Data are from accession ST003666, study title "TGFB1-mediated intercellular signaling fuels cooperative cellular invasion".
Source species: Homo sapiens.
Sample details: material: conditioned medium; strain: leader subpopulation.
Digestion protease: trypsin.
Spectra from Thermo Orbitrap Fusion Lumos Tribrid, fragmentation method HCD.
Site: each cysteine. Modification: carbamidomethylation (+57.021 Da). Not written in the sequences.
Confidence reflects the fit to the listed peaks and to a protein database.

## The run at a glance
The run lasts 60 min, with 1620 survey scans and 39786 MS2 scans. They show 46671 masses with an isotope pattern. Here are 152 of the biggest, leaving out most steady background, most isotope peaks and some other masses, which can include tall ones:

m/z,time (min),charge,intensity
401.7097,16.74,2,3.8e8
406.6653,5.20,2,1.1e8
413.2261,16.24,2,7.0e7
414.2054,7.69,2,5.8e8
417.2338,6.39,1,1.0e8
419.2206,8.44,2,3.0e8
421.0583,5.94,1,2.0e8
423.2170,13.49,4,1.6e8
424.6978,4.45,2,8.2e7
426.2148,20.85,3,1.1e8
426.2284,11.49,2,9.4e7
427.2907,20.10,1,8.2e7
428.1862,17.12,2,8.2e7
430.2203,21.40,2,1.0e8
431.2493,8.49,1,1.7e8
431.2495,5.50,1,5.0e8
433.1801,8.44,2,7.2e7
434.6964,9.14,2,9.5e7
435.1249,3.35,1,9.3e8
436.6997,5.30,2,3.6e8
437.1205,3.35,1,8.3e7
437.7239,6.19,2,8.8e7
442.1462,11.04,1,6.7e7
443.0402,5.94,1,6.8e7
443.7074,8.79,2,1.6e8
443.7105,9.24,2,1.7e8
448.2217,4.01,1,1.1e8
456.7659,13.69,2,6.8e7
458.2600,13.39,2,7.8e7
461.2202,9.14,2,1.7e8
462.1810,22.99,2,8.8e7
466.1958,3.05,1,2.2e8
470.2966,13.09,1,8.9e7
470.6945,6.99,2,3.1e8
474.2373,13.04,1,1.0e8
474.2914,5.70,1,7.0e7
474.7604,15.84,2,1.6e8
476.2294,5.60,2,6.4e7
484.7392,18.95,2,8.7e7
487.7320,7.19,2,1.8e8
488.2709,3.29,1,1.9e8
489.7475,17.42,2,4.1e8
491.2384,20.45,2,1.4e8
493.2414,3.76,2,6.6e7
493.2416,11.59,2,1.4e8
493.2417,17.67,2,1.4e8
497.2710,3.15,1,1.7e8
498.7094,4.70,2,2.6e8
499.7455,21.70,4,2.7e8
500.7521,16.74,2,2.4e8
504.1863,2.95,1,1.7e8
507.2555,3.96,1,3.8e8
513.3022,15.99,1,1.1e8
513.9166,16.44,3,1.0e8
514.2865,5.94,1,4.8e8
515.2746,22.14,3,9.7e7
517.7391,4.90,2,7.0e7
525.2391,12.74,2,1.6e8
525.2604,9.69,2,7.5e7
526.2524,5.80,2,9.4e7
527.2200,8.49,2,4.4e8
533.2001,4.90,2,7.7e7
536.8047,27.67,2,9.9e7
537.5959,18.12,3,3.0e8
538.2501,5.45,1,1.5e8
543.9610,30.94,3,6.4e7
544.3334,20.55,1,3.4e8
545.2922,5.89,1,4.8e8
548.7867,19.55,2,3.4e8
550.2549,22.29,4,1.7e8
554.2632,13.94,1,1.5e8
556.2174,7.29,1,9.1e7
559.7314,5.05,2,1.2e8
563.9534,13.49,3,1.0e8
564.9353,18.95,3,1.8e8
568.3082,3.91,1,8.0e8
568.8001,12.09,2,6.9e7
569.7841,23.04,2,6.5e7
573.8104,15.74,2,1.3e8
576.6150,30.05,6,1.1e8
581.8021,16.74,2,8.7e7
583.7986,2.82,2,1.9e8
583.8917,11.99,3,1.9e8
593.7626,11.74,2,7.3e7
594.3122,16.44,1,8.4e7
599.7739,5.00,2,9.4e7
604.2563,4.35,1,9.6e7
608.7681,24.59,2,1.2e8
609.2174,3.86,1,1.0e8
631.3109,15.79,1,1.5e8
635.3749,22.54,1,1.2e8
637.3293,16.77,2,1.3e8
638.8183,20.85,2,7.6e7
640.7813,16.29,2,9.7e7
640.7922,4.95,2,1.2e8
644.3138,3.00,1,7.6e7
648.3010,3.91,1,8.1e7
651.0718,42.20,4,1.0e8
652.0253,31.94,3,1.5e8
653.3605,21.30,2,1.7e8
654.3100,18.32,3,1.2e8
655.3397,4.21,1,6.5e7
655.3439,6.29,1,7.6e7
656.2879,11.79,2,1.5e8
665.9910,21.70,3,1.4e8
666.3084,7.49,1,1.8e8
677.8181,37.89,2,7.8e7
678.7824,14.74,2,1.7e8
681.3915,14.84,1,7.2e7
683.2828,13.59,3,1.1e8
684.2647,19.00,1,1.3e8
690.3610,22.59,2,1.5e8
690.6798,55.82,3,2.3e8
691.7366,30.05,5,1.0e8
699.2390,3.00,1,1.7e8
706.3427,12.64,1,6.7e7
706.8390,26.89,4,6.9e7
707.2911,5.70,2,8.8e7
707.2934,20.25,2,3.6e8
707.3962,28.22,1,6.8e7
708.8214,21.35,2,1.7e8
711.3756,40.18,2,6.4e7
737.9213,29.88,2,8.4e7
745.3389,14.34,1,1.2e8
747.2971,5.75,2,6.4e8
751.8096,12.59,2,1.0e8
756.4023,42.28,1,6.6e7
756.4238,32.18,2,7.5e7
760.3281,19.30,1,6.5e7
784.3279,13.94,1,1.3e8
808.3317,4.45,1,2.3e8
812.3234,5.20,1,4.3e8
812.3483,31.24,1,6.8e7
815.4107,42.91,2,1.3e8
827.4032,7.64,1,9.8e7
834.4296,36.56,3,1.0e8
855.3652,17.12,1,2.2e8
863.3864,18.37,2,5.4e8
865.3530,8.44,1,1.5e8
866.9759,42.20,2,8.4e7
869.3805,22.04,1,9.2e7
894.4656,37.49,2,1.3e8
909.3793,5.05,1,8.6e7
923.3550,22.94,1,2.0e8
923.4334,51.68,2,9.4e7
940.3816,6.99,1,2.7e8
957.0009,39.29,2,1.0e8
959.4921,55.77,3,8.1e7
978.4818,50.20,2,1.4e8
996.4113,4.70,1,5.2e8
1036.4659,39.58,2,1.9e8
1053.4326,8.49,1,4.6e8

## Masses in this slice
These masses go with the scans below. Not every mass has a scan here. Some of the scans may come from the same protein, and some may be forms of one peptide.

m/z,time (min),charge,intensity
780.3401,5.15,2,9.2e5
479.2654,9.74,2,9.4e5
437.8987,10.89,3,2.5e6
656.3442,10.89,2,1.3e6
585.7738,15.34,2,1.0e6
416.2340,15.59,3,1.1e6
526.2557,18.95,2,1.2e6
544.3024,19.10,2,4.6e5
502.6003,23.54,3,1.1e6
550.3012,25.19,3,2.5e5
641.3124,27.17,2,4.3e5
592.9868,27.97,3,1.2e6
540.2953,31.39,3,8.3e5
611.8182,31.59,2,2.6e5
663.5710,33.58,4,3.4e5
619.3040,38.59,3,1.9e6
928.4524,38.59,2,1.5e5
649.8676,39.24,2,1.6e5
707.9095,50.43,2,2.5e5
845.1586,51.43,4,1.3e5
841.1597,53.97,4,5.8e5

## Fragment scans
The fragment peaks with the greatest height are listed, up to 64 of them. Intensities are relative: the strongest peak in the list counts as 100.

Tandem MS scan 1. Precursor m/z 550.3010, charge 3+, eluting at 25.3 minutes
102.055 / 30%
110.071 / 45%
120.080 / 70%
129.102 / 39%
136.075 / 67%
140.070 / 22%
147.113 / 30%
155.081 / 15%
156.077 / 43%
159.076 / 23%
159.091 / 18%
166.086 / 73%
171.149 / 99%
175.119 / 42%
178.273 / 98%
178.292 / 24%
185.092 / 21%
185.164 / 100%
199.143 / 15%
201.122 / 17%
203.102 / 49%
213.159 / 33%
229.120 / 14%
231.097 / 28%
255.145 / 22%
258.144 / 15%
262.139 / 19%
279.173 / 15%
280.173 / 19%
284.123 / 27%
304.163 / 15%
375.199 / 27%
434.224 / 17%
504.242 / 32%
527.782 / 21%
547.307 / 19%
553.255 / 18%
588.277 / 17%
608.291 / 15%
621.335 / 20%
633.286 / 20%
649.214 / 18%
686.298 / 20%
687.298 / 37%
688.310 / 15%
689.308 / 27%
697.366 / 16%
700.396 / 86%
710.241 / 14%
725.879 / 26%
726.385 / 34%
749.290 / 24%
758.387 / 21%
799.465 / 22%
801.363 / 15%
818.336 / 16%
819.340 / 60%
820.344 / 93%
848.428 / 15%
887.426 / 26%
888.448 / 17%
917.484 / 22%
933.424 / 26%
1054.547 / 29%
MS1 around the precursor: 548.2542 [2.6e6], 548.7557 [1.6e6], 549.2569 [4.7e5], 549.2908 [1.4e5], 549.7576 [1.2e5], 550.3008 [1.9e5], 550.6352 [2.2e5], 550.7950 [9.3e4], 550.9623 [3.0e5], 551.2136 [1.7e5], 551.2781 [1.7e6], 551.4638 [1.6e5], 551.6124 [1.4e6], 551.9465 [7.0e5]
Hits:
- VVGPELHEQLLSAEK | 0.95
Protein: Plectin (PLEC, Q15149)
Peak annotations:
| m/z | ion |
|---|---|
| 102.055 | immonium E |
| 110.071 | immonium H |
| 129.102 | y_1-H2O |
| 147.113 | y_1 |
| 171.149 | a_2 |
| 199.143 | b_2 |
| 258.144 | y_2-H2O |
| 434.224 | y_4 |
| 527.782 | y_9^2 |
| 547.307 | y_5 |
| 697.366 | y_12^2 |
| 725.879 | y_13^2 |
| 726.385 | y_13^2 M+1 |
| 917.484 | y_8 |
| 1054.547 | y_9 |

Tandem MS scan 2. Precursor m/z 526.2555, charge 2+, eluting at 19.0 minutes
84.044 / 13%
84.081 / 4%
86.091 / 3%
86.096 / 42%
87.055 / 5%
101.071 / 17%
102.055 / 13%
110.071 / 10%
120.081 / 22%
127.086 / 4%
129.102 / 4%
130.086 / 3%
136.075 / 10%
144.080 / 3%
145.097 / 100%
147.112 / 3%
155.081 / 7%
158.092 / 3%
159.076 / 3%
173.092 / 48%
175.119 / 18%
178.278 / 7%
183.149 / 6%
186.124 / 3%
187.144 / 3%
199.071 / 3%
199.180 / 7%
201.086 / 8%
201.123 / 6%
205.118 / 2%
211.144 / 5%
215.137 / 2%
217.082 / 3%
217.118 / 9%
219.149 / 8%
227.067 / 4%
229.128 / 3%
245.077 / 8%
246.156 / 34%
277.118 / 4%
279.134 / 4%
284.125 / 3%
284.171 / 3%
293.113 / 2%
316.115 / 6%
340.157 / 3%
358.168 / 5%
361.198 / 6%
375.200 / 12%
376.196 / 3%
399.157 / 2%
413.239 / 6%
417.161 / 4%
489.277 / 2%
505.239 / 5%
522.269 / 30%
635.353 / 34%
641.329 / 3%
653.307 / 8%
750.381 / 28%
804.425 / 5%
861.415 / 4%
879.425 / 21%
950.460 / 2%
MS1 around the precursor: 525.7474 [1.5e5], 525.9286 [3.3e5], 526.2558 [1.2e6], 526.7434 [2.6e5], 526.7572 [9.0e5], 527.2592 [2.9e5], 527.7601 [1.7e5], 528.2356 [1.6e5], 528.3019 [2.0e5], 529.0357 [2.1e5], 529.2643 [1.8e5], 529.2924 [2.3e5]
Hits:
- TAEDLFEAR | 0.99
Protein: Plectin (PLEC, Q15149)
Peak annotations:
| m/z | ion |
|---|---|
| 84.044 | immonium E-H2O |
| 86.096 | immonium L/I |
| 102.055 | immonium E |
| 120.081 | immonium F |
| 145.097 | a_2 |
| 155.081 | b_2-H2O |
| 158.092 | y_1-NH3 |
| 173.092 | b_2 |
| 175.119 | y_1 |
| 201.086 | AE internal |
| 217.082 | ED-CO internal |
| 227.067 | ED-H2O internal |
| 229.128 | y_2-NH3 |
| 245.077 | ED internal |
| 246.156 | y_2 |
| 277.118 | FE internal |
| 284.125 | b_3-H2O |
| 316.115 | AED internal |
| 358.168 | y_3-NH3 |
| 375.200 | y_3 |
| 399.157 | b_4-H2O |
| 417.161 | b_4 |
| 505.239 | y_4-NH3 |
| 522.269 | y_4 |
| 635.353 | y_5 |
| 750.381 | y_6 |
| 861.415 | y_7-H2O |
| 879.425 | y_7 |
| 950.460 | y_8 |

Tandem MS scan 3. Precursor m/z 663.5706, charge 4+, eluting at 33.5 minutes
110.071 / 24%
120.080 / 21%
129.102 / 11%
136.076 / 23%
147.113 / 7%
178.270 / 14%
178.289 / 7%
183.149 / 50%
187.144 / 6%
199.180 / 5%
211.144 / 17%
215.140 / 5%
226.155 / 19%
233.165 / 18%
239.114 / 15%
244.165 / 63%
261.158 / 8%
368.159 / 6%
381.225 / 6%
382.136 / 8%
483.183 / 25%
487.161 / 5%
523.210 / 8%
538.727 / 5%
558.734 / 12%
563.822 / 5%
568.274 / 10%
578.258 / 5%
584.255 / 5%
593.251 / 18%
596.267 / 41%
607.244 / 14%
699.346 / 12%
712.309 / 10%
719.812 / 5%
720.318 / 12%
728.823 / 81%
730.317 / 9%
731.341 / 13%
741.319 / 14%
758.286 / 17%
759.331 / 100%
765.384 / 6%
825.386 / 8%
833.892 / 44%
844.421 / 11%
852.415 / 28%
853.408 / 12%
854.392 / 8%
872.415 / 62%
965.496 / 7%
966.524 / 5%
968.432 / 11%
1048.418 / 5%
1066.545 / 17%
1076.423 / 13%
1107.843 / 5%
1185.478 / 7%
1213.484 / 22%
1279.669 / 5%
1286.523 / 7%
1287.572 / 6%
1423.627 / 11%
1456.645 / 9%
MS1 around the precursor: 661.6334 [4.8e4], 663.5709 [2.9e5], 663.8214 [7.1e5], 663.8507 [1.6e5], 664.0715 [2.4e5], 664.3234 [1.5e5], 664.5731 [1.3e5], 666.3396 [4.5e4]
Hits:
- THEDLYIIPIPNCDRN(+0.98)GNFHPK | 0.80
- THEDLYIIPIPNCDRNGN(+0.98)FHPK | 0.05
- THEDLYIIPIPN(+0.98)CDRNGNFHPK | 0.05
Protein: Insulin-like growth factor-binding protein 4 (IGFBP4, P22692)
Peak annotations (top candidate):
| m/z | ion |
|---|---|
| 110.071 | immonium H |
| 120.080 | immonium F |
| 129.102 | y_1-H2O |
| 136.076 | immonium Y |
| 147.113 | y_1 |
| 183.149 | IP-CO internal |
| 211.144 | IP internal |
| 226.155 | y_2-H2O |
| 239.114 | b_2 |
| 244.165 | y_2 |
| 368.159 | b_3 |
| 381.225 | y_3 |
| 382.136 | HED internal |
| 483.183 | b_4 |
| 487.161 | PNCD internal |
| 568.274 | a_5 |
| 578.258 | b_5-H2O |
| 596.267 | b_5 |
| 719.812 | y_12-H2O^2 |
| 728.823 | y_12^2 |
| 731.341 | a_6 |
| 741.319 | b_6-H2O |
| 758.286 | PNCDRN(+0.98) internal |
| 759.331 | b_6 |
| 825.386 | y_14-NH3^2 |
| 833.892 | y_14^2 |
| 844.421 | a_7 |
| 872.415 | b_7 |
| 1456.645 | y_12 |

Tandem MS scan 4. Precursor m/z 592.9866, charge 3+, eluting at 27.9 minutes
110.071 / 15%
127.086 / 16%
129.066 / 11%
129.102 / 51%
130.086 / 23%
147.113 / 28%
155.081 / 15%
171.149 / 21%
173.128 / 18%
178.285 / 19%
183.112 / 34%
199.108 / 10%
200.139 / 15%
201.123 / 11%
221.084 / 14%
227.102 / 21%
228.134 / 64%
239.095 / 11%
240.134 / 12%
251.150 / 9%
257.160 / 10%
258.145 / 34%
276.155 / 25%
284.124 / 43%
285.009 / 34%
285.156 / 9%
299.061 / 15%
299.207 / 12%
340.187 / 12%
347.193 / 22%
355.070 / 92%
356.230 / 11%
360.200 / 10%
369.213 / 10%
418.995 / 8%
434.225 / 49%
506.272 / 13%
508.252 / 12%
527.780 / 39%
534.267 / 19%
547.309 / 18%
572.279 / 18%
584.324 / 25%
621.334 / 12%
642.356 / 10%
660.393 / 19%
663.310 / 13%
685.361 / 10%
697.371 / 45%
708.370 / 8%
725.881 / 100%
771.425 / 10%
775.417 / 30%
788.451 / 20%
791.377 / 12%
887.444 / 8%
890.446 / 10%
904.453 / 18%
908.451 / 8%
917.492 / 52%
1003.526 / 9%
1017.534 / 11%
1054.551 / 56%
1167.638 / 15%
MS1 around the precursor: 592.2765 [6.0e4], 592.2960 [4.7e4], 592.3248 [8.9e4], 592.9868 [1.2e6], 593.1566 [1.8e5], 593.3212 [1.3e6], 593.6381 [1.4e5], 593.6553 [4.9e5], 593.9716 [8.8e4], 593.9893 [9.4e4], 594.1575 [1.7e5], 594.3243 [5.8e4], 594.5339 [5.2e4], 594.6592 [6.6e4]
Compared with scan 1, this peptide measures about 128.06 Da heavier. Recurring here: that scan's y_1, y_4, y_5, y_8, y_9, y_9^2, y_12^2 and y_13^2.
Hits:
- AGVVGPELHEQLLSAEK | 0.99
Protein: Plectin (PLEC, Q15149)
Peak annotations:
| m/z | ion |
|---|---|
| 110.071 | immonium H |
| 127.086 | GP-CO internal |
| 129.066 | b_2 |
| 129.102 | y_1-H2O |
| 130.086 | y_1-NH3 |
| 147.113 | y_1 |
| 155.081 | GP internal |
| 173.128 | LS-CO internal |
| 183.112 | LS-H2O internal |
| 199.108 | PE-CO internal |
| 200.139 | a_3 |
| 201.123 | LS internal |
| 227.102 | PE internal |
| 228.134 | b_3 |
| 251.150 | LH internal |
| 258.145 | y_2-H2O |
| 276.155 | y_2 |
| 284.124 | GPE internal |
| 340.187 | PEL internal |
| 347.193 | y_3 |
| 434.225 | y_4 |
| 508.252 | LHEQ internal |
| 527.780 | y_9^2 |
| 547.309 | y_5 |
| 584.324 | y_10^2 |
| 660.393 | y_6 |
| 697.371 | y_12^2 |
| 725.881 | y_13^2 |
| 771.425 | y_7-NH3 |
| 775.417 | y_14^2 |
| 788.451 | y_7 |
| 917.492 | y_8 |
| 1054.551 | y_9 |
| 1167.638 | y_10 |

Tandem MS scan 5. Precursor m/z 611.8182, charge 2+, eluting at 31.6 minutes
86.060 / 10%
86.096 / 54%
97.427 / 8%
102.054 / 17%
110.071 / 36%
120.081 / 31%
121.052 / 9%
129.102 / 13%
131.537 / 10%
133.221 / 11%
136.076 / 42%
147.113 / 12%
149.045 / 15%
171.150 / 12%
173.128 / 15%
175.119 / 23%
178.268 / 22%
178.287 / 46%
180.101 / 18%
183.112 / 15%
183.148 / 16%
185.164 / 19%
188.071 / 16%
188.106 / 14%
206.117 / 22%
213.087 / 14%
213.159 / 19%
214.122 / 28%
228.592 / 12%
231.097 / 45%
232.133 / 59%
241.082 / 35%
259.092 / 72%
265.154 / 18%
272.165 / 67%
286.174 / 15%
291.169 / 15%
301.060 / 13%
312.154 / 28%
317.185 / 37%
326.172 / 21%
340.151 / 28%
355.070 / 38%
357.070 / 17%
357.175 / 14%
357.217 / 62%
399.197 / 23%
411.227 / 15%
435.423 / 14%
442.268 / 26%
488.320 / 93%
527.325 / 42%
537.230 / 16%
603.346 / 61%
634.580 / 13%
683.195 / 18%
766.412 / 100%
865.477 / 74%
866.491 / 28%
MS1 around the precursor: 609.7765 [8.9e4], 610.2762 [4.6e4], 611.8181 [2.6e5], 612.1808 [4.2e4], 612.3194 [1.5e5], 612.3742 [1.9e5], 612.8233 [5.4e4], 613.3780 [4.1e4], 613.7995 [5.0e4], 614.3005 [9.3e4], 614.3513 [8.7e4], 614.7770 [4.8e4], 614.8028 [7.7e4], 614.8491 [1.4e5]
Hits:
- EEVVYDLSIR | 0.99
Protein: Translin (TSN, Q15631)
Peak annotations:
| m/z | ion |
|---|---|
| 86.096 | immonium L/I |
| 102.054 | a_1 |
| 136.076 | immonium Y |
| 175.119 | y_1 |
| 231.097 | a_2 |
| 241.082 | b_2-H2O |
| 259.092 | b_2 |
| 340.151 | b_3-H2O |
| 488.320 | y_4 |
| 603.346 | y_5 |
| 766.412 | y_6 |
| 865.477 | y_7 |

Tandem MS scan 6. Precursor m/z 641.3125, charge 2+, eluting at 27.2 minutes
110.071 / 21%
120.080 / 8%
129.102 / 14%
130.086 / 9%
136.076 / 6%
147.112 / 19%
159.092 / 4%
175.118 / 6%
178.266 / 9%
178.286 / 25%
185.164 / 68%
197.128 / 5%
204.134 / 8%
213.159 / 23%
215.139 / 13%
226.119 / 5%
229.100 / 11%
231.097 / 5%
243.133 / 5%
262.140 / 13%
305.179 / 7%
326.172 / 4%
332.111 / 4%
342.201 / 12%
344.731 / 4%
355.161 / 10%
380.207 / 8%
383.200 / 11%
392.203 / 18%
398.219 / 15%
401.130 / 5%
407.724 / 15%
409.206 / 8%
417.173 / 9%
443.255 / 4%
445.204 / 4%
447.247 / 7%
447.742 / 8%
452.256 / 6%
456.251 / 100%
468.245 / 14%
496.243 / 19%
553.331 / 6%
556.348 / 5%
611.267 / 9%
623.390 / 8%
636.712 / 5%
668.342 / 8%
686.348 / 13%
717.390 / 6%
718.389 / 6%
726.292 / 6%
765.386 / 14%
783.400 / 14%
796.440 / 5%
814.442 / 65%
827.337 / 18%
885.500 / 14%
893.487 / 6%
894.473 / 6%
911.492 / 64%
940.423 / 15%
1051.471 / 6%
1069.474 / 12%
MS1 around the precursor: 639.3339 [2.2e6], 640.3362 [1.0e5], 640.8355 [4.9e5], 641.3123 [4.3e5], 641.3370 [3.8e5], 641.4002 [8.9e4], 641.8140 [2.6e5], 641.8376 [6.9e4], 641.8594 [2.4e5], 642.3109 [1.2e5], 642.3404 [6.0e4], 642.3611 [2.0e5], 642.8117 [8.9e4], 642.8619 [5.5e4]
Hits:
- VIELTDDSFDK | 0.99
Protein: Protein disulfide-isomerase A6 (PDIA6, Q15084)
Peak annotations:
| m/z | ion |
|---|---|
| 120.080 | immonium F |
| 129.102 | y_1-H2O |
| 130.086 | y_1-NH3 |
| 147.112 | y_1 |
| 185.164 | a_2 |
| 213.159 | b_2 |
| 262.140 | y_2 |
| 342.201 | b_3 |
| 409.206 | y_3 |
| 496.243 | y_4 |
| 611.267 | y_5 |
| 726.292 | y_6 |
| 827.337 | y_7 |
| 940.423 | y_8 |
| 1069.474 | y_9 |

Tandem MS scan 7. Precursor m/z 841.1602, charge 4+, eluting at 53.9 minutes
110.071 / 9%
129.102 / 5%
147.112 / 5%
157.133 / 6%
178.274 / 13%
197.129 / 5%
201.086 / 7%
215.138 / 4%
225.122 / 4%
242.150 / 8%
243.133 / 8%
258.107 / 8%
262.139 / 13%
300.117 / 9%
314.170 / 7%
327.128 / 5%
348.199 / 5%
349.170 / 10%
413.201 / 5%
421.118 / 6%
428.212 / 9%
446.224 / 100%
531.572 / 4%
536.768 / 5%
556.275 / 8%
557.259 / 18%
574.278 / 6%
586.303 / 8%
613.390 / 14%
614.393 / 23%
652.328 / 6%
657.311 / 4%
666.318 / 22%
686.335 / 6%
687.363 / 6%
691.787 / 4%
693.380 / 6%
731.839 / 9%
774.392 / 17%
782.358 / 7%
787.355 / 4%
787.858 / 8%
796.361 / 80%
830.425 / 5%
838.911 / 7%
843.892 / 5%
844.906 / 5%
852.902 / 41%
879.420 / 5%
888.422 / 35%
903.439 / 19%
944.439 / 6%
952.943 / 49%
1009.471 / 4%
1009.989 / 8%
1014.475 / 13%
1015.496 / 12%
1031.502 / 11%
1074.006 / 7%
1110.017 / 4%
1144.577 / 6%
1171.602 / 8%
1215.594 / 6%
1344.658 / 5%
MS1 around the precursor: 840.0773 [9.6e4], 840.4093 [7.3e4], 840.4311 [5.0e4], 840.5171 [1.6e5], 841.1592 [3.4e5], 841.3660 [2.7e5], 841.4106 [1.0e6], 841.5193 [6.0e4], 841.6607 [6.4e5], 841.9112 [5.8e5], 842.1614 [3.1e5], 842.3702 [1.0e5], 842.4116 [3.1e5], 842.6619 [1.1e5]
Hits:
- PLHTLMHGQGVCMELAEIEAIQESLQPSDK | 0.99
Protein: Insulin-like growth factor-binding protein 4 (IGFBP4, P22692)
Peak annotations:
| m/z | ion |
|---|---|
| 110.071 | immonium H |
| 129.102 | y_1-H2O |
| 147.112 | y_1 |
| 197.129 | TL-H2O internal |
| 201.086 | AE internal |
| 215.138 | TL internal |
| 225.122 | EL-H2O internal |
| 242.150 | IQ internal |
| 243.133 | EL internal |
| 258.107 | QE internal |
| 262.139 | y_2 |
| 300.117 | PSD internal |
| 314.170 | ELA internal |
| 348.199 | b_3 |
| 349.170 | y_3 |
| 421.118 | CME internal |
| 428.212 | y_4-H2O |
| 446.224 | y_4 |
| 536.768 | b_10^2 |
| 556.275 | y_5-H2O |
| 557.259 | y_5-NH3 |
| 574.278 | y_5 |
| 586.303 | b_11^2 |
| 657.311 | b_12-H2O^2 |
| 666.318 | b_12^2 |
| 687.363 | y_6 |
| 693.380 | b_6 |
| 731.839 | b_13^2 |
| 774.392 | y_7 |
| 787.355 | b_14-H2O^2 |
| 787.858 | b_14-NH3^2 |
| 796.361 | b_14^2 |
| 830.425 | b_7 |
| 843.892 | b_15-H2O^2 |
| 852.902 | b_15^2 |
| 879.420 | b_16-H2O^2 |
| 888.422 | b_16^2 |
| 903.439 | y_8 |
| 944.439 | b_17-NH3^2 |
| 952.943 | b_17^2 |
| 1009.471 | b_18^2 |
| 1014.475 | y_9-NH3 |
| 1015.496 | b_9 |
| 1031.502 | y_9 |
| 1074.006 | b_19^2 |
| 1144.577 | y_10 |
| 1171.602 | b_11 |
| 1344.658 | y_12 |

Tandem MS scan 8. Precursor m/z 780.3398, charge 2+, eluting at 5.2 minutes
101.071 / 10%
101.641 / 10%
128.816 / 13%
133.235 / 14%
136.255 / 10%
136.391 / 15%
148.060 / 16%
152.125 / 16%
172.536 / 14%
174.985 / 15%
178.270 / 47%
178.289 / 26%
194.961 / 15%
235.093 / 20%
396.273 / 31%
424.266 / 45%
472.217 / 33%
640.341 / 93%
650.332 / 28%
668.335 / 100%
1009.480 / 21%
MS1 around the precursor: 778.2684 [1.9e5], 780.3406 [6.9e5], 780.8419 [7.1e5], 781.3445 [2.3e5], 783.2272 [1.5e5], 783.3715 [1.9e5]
Hits:
- EDARPVPQGSCQSE | 0.90
Protein: Insulin-like growth factor-binding protein 4 (IGFBP4, P22692)
Peak annotations:
| m/z | ion |
|---|---|
| 101.071 | immonium Q |
| 148.060 | y_1 |
| 235.093 | y_2 |
| 424.266 | ARPV internal |
| 472.217 | b_4 |
| 640.341 | a_6 |
| 650.332 | b_6-H2O |
| 668.335 | b_6 |

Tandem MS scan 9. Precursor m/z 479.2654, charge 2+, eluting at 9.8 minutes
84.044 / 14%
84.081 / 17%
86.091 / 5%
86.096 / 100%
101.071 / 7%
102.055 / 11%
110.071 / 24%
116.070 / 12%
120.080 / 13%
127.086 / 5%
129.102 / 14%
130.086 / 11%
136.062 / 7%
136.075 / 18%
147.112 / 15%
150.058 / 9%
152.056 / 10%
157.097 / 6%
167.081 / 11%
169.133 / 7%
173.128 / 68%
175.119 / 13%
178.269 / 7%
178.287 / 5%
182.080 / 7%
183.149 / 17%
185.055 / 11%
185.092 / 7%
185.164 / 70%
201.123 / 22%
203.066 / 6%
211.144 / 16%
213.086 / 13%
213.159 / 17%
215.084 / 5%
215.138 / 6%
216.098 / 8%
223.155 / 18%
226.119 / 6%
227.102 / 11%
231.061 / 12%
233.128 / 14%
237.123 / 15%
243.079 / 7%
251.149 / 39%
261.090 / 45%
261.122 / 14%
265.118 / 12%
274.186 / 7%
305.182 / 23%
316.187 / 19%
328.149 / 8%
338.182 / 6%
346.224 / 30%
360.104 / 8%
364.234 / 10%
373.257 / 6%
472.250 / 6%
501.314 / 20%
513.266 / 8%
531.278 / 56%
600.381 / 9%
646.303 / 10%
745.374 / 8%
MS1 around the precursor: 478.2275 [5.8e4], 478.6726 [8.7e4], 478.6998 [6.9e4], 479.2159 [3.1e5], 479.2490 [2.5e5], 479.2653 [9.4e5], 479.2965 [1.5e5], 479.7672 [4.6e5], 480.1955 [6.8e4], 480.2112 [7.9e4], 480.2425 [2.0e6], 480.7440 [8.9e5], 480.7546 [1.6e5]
Hits:
- VIVDPETGK | 0.99
Protein: Plectin (PLEC, Q15149)
Peak annotations:
| m/z | ion |
|---|---|
| 84.044 | immonium E-H2O |
| 84.081 | immonium K-NH3 |
| 86.096 | immonium L/I |
| 102.055 | immonium E |
| 129.102 | y_1-H2O |
| 130.086 | y_1-NH3 |
| 147.112 | y_1 |
| 185.164 | a_2 |
| 213.159 | b_2 |
| 305.182 | y_3 |
| 328.149 | PET internal |
| 513.266 | y_5-H2O |
| 531.278 | y_5 |
| 646.303 | y_6 |
| 745.374 | y_7 |

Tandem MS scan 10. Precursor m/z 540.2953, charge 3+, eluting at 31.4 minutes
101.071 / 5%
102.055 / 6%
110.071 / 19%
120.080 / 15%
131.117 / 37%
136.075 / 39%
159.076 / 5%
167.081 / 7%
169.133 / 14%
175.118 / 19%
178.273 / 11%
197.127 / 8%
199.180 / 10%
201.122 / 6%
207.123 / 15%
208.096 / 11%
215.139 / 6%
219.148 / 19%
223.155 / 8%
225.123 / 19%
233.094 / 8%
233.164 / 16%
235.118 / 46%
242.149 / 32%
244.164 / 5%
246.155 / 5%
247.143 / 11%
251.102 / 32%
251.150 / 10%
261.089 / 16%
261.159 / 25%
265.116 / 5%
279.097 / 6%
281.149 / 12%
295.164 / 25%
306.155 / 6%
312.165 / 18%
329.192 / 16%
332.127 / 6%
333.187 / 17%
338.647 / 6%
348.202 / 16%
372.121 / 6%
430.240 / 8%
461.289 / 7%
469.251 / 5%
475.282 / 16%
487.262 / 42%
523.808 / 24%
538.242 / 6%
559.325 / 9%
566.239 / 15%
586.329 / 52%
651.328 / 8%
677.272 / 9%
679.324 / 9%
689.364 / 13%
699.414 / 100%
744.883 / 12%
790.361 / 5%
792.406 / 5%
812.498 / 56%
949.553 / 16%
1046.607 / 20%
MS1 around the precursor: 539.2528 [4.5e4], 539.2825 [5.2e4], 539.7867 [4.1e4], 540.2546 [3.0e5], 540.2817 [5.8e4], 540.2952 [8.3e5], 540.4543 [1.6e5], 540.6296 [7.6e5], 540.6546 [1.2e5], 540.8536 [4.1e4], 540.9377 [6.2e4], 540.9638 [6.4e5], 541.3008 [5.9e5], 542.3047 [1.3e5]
Hits:
- LQMEAPHIIVGTPGR | 0.99
Protein: Eukaryotic initiation factor 4A-I (EIF4A1, P60842)
Peak annotations:
| m/z | ion |
|---|---|
| 101.071 | immonium Q |
| 102.055 | immonium E |
| 110.071 | immonium H |
| 159.076 | GT internal |
| 175.118 | y_1 |
| 207.123 | PH-CO internal |
| 223.155 | HI-CO internal |
| 225.123 | b_2-NH3 |
| 233.094 | ME-CO internal |
| 235.118 | PH internal |
| 242.149 | b_2 |
| 251.150 | HI internal |
| 261.089 | ME internal |
| 306.155 | APH internal |
| 312.165 | y_3-NH3 |
| 329.192 | y_3 |
| 332.127 | MEA internal |
| 348.202 | PHI internal |
| 430.240 | y_4 |
| 461.289 | PHII internal |
| 469.251 | y_5-H2O |
| 475.282 | y_9^2 |
| 487.262 | y_5 |
| 523.808 | y_10^2 |
| 559.325 | y_11^2 |
| 586.329 | y_6 |
| 689.364 | y_13^2 |
| 699.414 | y_7 |
| 744.883 | y_14-NH3^2 |
| 790.361 | b_7-NH3 |
| 812.498 | y_8 |
| 949.553 | y_9 |
| 1046.607 | y_10 |

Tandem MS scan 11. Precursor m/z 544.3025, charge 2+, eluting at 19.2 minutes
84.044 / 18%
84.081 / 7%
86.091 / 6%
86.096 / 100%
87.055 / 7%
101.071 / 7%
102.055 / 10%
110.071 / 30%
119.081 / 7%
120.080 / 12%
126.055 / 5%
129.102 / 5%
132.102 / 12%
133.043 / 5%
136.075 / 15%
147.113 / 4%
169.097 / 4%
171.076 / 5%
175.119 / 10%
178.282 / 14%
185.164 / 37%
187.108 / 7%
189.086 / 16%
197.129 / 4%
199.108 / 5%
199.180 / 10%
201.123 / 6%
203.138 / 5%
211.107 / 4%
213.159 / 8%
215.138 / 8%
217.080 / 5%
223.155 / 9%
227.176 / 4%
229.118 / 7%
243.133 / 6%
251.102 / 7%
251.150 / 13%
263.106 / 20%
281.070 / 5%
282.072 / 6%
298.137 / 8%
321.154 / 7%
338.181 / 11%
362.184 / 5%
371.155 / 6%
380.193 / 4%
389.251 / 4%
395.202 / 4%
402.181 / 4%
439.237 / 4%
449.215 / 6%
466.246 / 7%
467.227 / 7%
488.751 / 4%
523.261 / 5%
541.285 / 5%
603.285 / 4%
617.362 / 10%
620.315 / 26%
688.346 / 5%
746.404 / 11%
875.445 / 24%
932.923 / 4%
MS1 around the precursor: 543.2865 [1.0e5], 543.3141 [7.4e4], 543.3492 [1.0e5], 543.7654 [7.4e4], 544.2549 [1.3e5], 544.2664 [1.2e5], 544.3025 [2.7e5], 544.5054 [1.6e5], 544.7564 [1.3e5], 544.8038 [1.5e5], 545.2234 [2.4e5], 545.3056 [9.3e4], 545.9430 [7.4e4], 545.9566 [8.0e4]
Hits:
- IVEEVETLR | 0.70
Protein: Plectin (PLEC, Q15149), if the peptide is right
Peak annotations:
| m/z | ion |
|---|---|
| 84.044 | immonium E-H2O |
| 86.096 | immonium L/I |
| 102.055 | immonium E |
| 175.119 | y_1 |
| 185.164 | a_2 |
| 213.159 | b_2 |
| 389.251 | y_3 |
| 617.362 | y_5 |
| 746.404 | y_6 |
| 875.445 | y_7 |

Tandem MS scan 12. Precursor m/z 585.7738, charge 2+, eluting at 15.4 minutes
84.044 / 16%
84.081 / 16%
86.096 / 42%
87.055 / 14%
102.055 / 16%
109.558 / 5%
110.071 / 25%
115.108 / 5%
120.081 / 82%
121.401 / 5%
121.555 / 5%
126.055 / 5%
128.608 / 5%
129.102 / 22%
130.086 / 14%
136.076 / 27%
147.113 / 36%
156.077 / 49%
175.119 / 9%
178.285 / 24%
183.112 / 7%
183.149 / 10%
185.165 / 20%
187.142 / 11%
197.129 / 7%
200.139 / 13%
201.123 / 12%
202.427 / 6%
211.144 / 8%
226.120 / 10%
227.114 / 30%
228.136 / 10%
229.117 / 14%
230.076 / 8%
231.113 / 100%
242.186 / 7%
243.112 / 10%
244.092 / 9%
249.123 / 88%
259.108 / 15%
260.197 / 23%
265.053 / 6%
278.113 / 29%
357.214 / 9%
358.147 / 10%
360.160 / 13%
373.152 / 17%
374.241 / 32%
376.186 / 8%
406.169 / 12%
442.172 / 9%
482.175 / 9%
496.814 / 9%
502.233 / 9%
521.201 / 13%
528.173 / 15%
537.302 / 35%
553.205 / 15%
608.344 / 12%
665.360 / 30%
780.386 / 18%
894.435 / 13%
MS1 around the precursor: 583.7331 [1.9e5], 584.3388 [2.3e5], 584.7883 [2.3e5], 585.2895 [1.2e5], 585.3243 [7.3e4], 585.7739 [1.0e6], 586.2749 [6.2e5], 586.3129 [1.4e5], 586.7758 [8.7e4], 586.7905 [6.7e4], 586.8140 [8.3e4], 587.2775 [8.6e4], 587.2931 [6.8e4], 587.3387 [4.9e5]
Hits:
- EFNDGAYNIK | 0.99
Protein: Fascin (FSCN1, Q16658)
Peak annotations:
| m/z | ion |
|---|---|
| 84.044 | immonium E-H2O |
| 84.081 | immonium K-NH3 |
| 86.096 | immonium L/I |
| 87.055 | immonium N |
| 102.055 | a_1 |
| 120.081 | immonium F |
| 129.102 | y_1-H2O |
| 130.086 | y_1-NH3 |
| 136.076 | immonium Y |
| 147.113 | y_1 |
| 200.139 | NI-CO internal |
| 228.136 | NI internal |
| 230.076 | ND internal |
| 242.186 | y_2-H2O |
| 244.092 | DGA internal |
| 249.123 | a_2 |
| 259.108 | b_2-H2O |
| 260.197 | y_2 |
| 278.113 | YN internal |
| 357.214 | y_3-NH3 |
| 373.152 | b_3-H2O |
| 374.241 | y_3 |
| 406.169 | GAYN internal |
| 537.302 | y_4 |
| 608.344 | y_5 |
| 665.360 | y_6 |
| 780.386 | y_7 |
| 894.435 | y_8 |

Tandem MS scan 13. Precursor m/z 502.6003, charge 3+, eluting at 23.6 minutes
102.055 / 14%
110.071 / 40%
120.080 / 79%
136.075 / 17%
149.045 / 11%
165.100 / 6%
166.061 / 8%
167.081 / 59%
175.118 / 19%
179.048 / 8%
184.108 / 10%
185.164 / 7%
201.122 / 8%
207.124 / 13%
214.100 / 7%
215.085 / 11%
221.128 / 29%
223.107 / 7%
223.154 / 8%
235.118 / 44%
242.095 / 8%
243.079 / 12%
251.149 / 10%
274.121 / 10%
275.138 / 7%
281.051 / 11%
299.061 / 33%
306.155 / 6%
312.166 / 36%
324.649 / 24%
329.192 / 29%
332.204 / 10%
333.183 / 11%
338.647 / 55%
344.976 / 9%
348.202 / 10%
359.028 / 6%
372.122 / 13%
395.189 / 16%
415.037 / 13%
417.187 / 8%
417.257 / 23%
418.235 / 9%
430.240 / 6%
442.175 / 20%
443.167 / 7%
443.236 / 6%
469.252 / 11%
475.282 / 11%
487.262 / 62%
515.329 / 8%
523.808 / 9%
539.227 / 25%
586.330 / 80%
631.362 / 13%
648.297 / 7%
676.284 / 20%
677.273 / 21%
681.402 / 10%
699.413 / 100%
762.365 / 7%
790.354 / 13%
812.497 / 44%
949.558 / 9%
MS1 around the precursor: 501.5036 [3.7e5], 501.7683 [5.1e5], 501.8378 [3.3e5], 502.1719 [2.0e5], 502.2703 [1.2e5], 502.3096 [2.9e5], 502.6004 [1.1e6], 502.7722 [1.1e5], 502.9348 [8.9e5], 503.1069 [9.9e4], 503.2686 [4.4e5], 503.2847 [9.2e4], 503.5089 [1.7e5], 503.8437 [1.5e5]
Compared with scan 10, the neutral mass is about 113.09 Da lighter. Recurring here: scan 10's y_4, y_5, y_6, y_7, y_8, y_9, y_9^2 and y_10^2.
Hits:
- QMEAPHIIVGTPGR | 0.99
Protein: Eukaryotic initiation factor 4A-I (EIF4A1, P60842)
Peak annotations:
| m/z | ion |
|---|---|
| 102.055 | immonium E |
| 110.071 | immonium H |
| 165.100 | y_3^2 |
| 175.118 | y_1 |
| 207.124 | PH-CO internal |
| 223.154 | HI-CO internal |
| 235.118 | PH internal |
| 242.095 | b_2-H2O |
| 243.079 | b_2-NH3 |
| 251.149 | HI internal |
| 306.155 | APH internal |
| 312.166 | y_3-NH3 |
| 329.192 | y_3 |
| 338.647 | b_6-H2O^2 |
| 348.202 | PHI internal |
| 372.122 | b_3-NH3 |
| 395.189 | b_7-H2O^2 |
| 430.240 | y_4 |
| 442.175 | b_4-H2O |
| 469.252 | y_5-H2O |
| 475.282 | y_9^2 |
| 487.262 | y_5 |
| 523.808 | y_10^2 |
| 539.227 | b_5-H2O |
| 586.330 | y_6 |
| 676.284 | b_6-H2O |
| 677.273 | b_6-NH3 |
| 681.402 | y_7-H2O |
| 699.413 | y_7 |
| 790.354 | b_7-NH3 |
| 812.497 | y_8 |
| 949.558 | y_9 |

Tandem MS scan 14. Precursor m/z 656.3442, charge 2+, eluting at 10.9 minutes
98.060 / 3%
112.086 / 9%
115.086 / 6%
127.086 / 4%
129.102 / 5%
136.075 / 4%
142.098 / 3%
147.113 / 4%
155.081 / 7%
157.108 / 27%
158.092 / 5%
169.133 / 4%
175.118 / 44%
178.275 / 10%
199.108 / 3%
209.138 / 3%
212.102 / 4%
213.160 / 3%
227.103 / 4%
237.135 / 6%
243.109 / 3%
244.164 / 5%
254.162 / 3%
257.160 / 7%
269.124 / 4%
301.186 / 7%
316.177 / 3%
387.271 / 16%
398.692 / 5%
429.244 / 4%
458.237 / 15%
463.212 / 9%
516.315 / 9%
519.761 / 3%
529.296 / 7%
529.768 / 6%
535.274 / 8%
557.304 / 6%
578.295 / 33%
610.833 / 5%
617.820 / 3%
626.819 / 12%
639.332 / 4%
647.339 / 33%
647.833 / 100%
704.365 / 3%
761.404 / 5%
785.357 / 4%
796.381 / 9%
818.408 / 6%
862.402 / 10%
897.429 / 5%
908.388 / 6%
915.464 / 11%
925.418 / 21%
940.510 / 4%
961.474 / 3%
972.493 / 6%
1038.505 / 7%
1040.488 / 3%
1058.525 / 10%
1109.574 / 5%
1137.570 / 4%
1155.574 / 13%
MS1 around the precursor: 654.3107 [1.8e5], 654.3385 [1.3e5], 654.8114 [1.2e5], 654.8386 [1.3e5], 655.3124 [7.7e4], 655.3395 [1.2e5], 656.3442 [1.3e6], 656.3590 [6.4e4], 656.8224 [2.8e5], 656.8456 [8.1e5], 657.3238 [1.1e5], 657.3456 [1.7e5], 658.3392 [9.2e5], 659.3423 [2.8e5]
Hits:
- RPPVGCEELVR | 0.99
Protein: Insulin-like growth factor-binding protein 4 (IGFBP4, P22692)
Peak annotations:
| m/z | ion |
|---|---|
| 112.086 | immonium R-NH3 |
| 157.108 | y_1-H2O |
| 158.092 | y_1-NH3 |
| 175.118 | y_1 |
| 213.160 | LV internal |
| 237.135 | b_2-NH3 |
| 254.162 | b_2 |
| 257.160 | y_2-NH3 |
| 387.271 | y_3 |
| 398.692 | b_7^2 |
| 463.212 | b_8^2 |
| 516.315 | y_4 |
| 519.761 | b_9^2 |
| 529.768 | y_9^2 |
| 578.295 | y_10^2 |
| 647.339 | p-H2O^2 |
| 647.833 | p-NH3^2 |
| 796.381 | b_7 |
| 862.402 | y_7 |
| 897.429 | a_8 |
| 908.388 | b_8-NH3 |
| 925.418 | b_8 |
| 961.474 | y_8 |
| 1038.505 | b_9 |
| 1058.525 | y_9 |
| 1109.574 | a_10 |
| 1137.570 | b_10 |
| 1155.574 | y_10 |

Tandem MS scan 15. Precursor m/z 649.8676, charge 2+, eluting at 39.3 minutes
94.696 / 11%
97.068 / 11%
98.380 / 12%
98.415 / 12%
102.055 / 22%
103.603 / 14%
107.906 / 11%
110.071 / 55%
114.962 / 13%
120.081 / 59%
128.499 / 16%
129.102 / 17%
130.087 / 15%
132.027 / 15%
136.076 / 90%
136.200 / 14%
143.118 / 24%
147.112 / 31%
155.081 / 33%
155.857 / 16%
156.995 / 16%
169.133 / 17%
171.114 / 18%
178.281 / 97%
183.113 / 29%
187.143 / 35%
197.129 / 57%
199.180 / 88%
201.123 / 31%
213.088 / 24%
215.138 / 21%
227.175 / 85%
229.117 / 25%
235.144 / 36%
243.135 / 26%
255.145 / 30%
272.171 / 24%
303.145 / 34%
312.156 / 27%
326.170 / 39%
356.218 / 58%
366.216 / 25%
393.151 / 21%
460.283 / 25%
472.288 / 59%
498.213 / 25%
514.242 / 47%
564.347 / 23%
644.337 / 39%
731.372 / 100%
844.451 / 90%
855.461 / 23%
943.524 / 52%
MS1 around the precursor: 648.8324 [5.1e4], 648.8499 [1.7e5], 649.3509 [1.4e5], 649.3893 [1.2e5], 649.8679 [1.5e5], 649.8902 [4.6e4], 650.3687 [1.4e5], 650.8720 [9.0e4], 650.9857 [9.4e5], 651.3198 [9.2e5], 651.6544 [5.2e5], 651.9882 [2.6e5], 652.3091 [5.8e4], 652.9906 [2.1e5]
Hits:
- LLEVLSGDSLPR | 0.99
Protein: Plectin (PLEC, Q15149)
Peak annotations:
| m/z | ion |
|---|---|
| 102.055 | immonium E |
| 199.180 | a_2 |
| 227.175 | b_2 |
| 255.145 | y_2-NH3 |
| 272.171 | y_2 |
| 356.218 | b_3 |
| 472.288 | y_4 |
| 644.337 | y_6 |
| 731.372 | y_7 |
| 844.451 | y_8 |
| 943.524 | y_9 |

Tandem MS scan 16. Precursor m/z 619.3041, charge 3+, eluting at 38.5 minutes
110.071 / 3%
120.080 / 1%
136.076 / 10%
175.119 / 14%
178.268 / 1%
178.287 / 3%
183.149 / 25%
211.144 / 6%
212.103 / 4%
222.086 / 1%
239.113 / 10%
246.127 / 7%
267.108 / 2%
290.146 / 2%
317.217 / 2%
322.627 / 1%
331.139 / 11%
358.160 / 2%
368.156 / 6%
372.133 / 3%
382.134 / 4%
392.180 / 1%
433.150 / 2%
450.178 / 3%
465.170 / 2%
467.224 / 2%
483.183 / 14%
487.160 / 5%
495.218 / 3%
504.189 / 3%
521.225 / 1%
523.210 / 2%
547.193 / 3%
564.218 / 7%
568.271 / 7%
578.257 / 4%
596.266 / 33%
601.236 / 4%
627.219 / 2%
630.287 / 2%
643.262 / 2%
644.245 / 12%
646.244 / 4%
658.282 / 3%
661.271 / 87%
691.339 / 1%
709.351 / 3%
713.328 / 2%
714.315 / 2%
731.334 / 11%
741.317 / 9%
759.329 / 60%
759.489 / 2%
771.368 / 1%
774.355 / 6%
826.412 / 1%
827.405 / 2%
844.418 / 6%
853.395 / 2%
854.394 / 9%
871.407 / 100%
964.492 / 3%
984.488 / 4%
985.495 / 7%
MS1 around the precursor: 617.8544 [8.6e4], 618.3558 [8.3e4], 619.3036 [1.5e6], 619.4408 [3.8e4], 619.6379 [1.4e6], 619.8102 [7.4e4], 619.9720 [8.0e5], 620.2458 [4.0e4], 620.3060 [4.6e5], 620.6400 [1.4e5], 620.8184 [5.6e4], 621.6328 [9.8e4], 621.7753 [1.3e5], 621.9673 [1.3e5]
Hits:
- THEDLYIIPIPNCDR | 0.99
Protein: Insulin-like growth factor-binding protein 4 (IGFBP4, P22692)
Peak annotations:
| m/z | ion |
|---|---|
| 110.071 | immonium H |
| 136.076 | immonium Y |
| 175.119 | y_1 |
| 183.149 | IP-CO internal |
| 211.144 | IP internal |
| 212.103 | PN internal |
| 239.113 | b_2 |
| 267.108 | HE internal |
| 290.146 | y_2 |
| 322.627 | y_5-NH3^2 |
| 331.139 | y_5^2 |
| 358.160 | EDL internal |
| 368.156 | b_3 |
| 372.133 | PNC internal |
| 382.134 | HED internal |
| 392.180 | DLY internal |
| 433.150 | y_3-NH3 |
| 450.178 | y_3 |
| 465.170 | b_4-H2O |
| 483.183 | b_4 |
| 487.160 | PNCD internal |
| 495.218 | HEDL internal |
| 521.225 | EDLY internal |
| 547.193 | y_4-NH3 |
| 564.218 | y_4 |
| 568.271 | a_5 |
| 578.257 | b_5-H2O |
| 596.266 | b_5 |
| 643.262 | y_5-H2O |
| 644.245 | y_5-NH3 |
| 661.271 | y_5 |
| 731.334 | a_6 |
| 741.317 | b_6-H2O |
| 759.329 | b_6 |
| 774.355 | y_6 |
| 853.395 | y_7-H2O |
| 854.394 | b_7-H2O |
| 871.407 | y_7 |
| 984.488 | y_8 |
| 985.495 | b_8 |

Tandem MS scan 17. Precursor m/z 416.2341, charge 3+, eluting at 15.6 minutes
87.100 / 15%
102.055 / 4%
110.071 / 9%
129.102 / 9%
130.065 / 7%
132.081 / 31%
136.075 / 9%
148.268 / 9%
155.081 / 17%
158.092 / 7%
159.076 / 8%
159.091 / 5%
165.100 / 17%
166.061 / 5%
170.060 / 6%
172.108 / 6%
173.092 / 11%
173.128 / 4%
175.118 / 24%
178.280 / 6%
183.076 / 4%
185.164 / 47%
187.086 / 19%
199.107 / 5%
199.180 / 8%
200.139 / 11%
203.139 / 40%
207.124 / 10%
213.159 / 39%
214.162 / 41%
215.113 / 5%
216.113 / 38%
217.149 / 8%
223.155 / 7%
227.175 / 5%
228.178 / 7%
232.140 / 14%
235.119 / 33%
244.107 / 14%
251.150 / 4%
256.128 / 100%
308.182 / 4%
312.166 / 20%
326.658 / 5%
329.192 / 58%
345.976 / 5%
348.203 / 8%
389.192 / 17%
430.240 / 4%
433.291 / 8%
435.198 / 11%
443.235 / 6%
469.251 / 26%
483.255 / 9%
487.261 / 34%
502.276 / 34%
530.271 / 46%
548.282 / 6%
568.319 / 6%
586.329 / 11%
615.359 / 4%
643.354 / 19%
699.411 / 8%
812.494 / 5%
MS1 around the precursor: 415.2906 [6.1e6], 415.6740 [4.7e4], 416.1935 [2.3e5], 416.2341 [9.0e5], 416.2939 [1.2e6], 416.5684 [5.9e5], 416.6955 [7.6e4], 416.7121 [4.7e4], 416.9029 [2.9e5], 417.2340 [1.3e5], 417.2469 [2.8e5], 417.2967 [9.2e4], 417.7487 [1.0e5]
Compared with scan 13, the neutral mass is about 259.10 Da lighter. The peaks in common include scan 13's y_1, y_3, y_3^2, y_4, y_5, y_6, y_7 and y_8.
Hits:
- EAPHIIVGTPGR | 0.99
Protein: Eukaryotic initiation factor 4A-I (EIF4A1, P60842)
Peak annotations:
| m/z | ion |
|---|---|
| 102.055 | a_1 |
| 110.071 | immonium H |
| 158.092 | y_1-NH3 |
| 165.100 | y_3^2 |
| 173.092 | a_2 |
| 175.118 | y_1 |
| 183.076 | b_2-H2O |
| 215.113 | y_2-NH3 |
| 232.140 | y_2 |
| 256.128 | GTP internal |
| 312.166 | y_3-NH3 |
| 329.192 | y_3 |
| 348.203 | PHI internal |
| 430.240 | y_4 |
| 435.198 | b_4 |
| 469.251 | y_5-H2O |
| 487.261 | y_5 |
| 530.271 | b_5-H2O |
| 548.282 | b_5 |
| 568.319 | y_6-H2O |
| 586.329 | y_6 |
| 643.354 | b_6-H2O |
| 699.411 | y_7 |
| 812.494 | y_8 |

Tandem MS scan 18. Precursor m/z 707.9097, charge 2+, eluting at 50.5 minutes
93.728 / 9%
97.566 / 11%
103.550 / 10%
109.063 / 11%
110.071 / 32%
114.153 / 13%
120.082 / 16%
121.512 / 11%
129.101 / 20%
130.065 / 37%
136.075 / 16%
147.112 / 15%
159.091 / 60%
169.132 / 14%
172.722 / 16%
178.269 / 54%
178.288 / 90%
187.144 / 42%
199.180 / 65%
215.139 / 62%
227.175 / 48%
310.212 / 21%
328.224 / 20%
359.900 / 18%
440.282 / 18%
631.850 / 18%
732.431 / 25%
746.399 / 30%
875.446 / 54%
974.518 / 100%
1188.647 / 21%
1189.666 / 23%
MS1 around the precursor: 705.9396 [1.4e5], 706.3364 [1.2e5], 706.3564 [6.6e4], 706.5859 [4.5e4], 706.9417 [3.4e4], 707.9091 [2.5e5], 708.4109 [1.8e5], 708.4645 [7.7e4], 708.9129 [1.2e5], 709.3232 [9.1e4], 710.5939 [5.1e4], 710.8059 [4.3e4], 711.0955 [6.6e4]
Hits:
- LITIVEEVETLR | 0.90
Protein: Plectin (PLEC, Q15149)
Peak annotations:
| m/z | ion |
|---|---|
| 199.180 | a_2 |
| 227.175 | b_2 |
| 310.212 | b_3-H2O |
| 328.224 | b_3 |
| 746.399 | y_6 |
| 875.446 | y_7 |
| 974.518 | y_8 |
| 1188.647 | y_10 |

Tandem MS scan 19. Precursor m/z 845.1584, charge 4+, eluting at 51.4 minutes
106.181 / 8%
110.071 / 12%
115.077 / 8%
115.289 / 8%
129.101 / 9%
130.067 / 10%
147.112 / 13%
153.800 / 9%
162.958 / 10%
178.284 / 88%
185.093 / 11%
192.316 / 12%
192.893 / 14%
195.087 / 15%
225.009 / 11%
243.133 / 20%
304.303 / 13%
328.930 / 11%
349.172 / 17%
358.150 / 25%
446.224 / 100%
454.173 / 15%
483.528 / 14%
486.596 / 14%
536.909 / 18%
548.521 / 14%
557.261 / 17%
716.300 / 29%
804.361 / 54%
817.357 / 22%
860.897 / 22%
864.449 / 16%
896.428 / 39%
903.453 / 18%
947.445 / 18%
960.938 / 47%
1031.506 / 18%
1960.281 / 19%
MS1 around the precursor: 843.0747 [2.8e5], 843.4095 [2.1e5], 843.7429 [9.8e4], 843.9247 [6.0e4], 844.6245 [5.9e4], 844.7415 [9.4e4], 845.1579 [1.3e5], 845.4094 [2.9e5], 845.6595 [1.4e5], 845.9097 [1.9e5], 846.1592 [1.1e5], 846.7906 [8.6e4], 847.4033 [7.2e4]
Hits:
- PLHTLM(+15.99)HGQGVCMELAEIEAIQESLQPSDK | 0.50
- PLHTLMHGQGVCM(+15.99)ELAEIEAIQESLQPSDK | 0.35
Too few site-determining ions to place the modification firmly.
Protein: Insulin-like growth factor-binding protein 4 (IGFBP4, P22692)
Peak annotations (top candidate):
| m/z | ion |
|---|---|
| 110.071 | immonium H |
| 129.101 | y_1-H2O |
| 147.112 | y_1 |
| 185.093 | PS internal |
| 195.087 | HG internal |
| 243.133 | EL internal |
| 349.172 | y_3 |
| 446.224 | y_4 |
| 557.261 | y_5-NH3 |
| 804.361 | b_14^2 |
| 860.897 | b_15^2 |
| 896.428 | b_16^2 |
| 903.453 | b_8 |
| 960.938 | b_17^2 |
| 1031.506 | b_9 |

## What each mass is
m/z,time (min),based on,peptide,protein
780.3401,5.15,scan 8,EDARPVPQGSCQSE,IGFBP4
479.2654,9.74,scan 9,VIVDPETGK,PLEC
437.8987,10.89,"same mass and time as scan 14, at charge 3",RPPVGCEELVR,IGFBP4
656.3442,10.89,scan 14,RPPVGCEELVR,IGFBP4
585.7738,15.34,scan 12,EFNDGAYNIK,FSCN1
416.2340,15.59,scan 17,EAPHIIVGTPGR,EIF4A1
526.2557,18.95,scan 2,TAEDLFEAR,PLEC
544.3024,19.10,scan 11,IVEEVETLR (uncertain),"PLEC, if the peptide is right"
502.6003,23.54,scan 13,QMEAPHIIVGTPGR,EIF4A1
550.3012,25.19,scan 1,VVGPELHEQLLSAEK,PLEC
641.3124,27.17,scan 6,VIELTDDSFDK,PDIA6
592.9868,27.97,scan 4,AGVVGPELHEQLLSAEK,PLEC
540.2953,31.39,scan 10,LQMEAPHIIVGTPGR,EIF4A1
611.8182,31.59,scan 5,EEVVYDLSIR,TSN
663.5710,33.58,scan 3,THEDLYIIPIPNCDRN(+0.98)GNFHPK (uncertain),IGFBP4
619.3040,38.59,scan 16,THEDLYIIPIPNCDR,IGFBP4
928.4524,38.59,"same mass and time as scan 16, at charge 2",THEDLYIIPIPNCDR,IGFBP4
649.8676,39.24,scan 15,LLEVLSGDSLPR,PLEC
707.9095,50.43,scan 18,LITIVEEVETLR,PLEC
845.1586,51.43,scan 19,PLHTLM(+15.99)HGQGVCMELAEIEAIQESLQPSDK (site uncertain),IGFBP4
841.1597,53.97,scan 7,PLHTLMHGQGVCMELAEIEAIQESLQPSDK,IGFBP4

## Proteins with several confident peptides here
- Scans 1, 2, 4, 9, 15 and 18: 6 peptides of Plectin (PLEC, Q15149). These scans cover residues 216-227, 3425-3436, 3552-3568, 3785-3793 and 4279-4287 of its 4684 residues. Scan 11 may belong here too.
- Scans 3, 7, 8, 14, 16 and 19: 5 peptides of Insulin-like growth factor-binding protein 4 (IGFBP4, P22692). These scans cover residues 39-49, 89-118, 164-177 and 192-213 of its 258 residues.
- Scans 10, 13 and 17: 3 peptides of Eukaryotic initiation factor 4A-I (EIF4A1, P60842). These scans cover residues 147-161 of its 406 residues.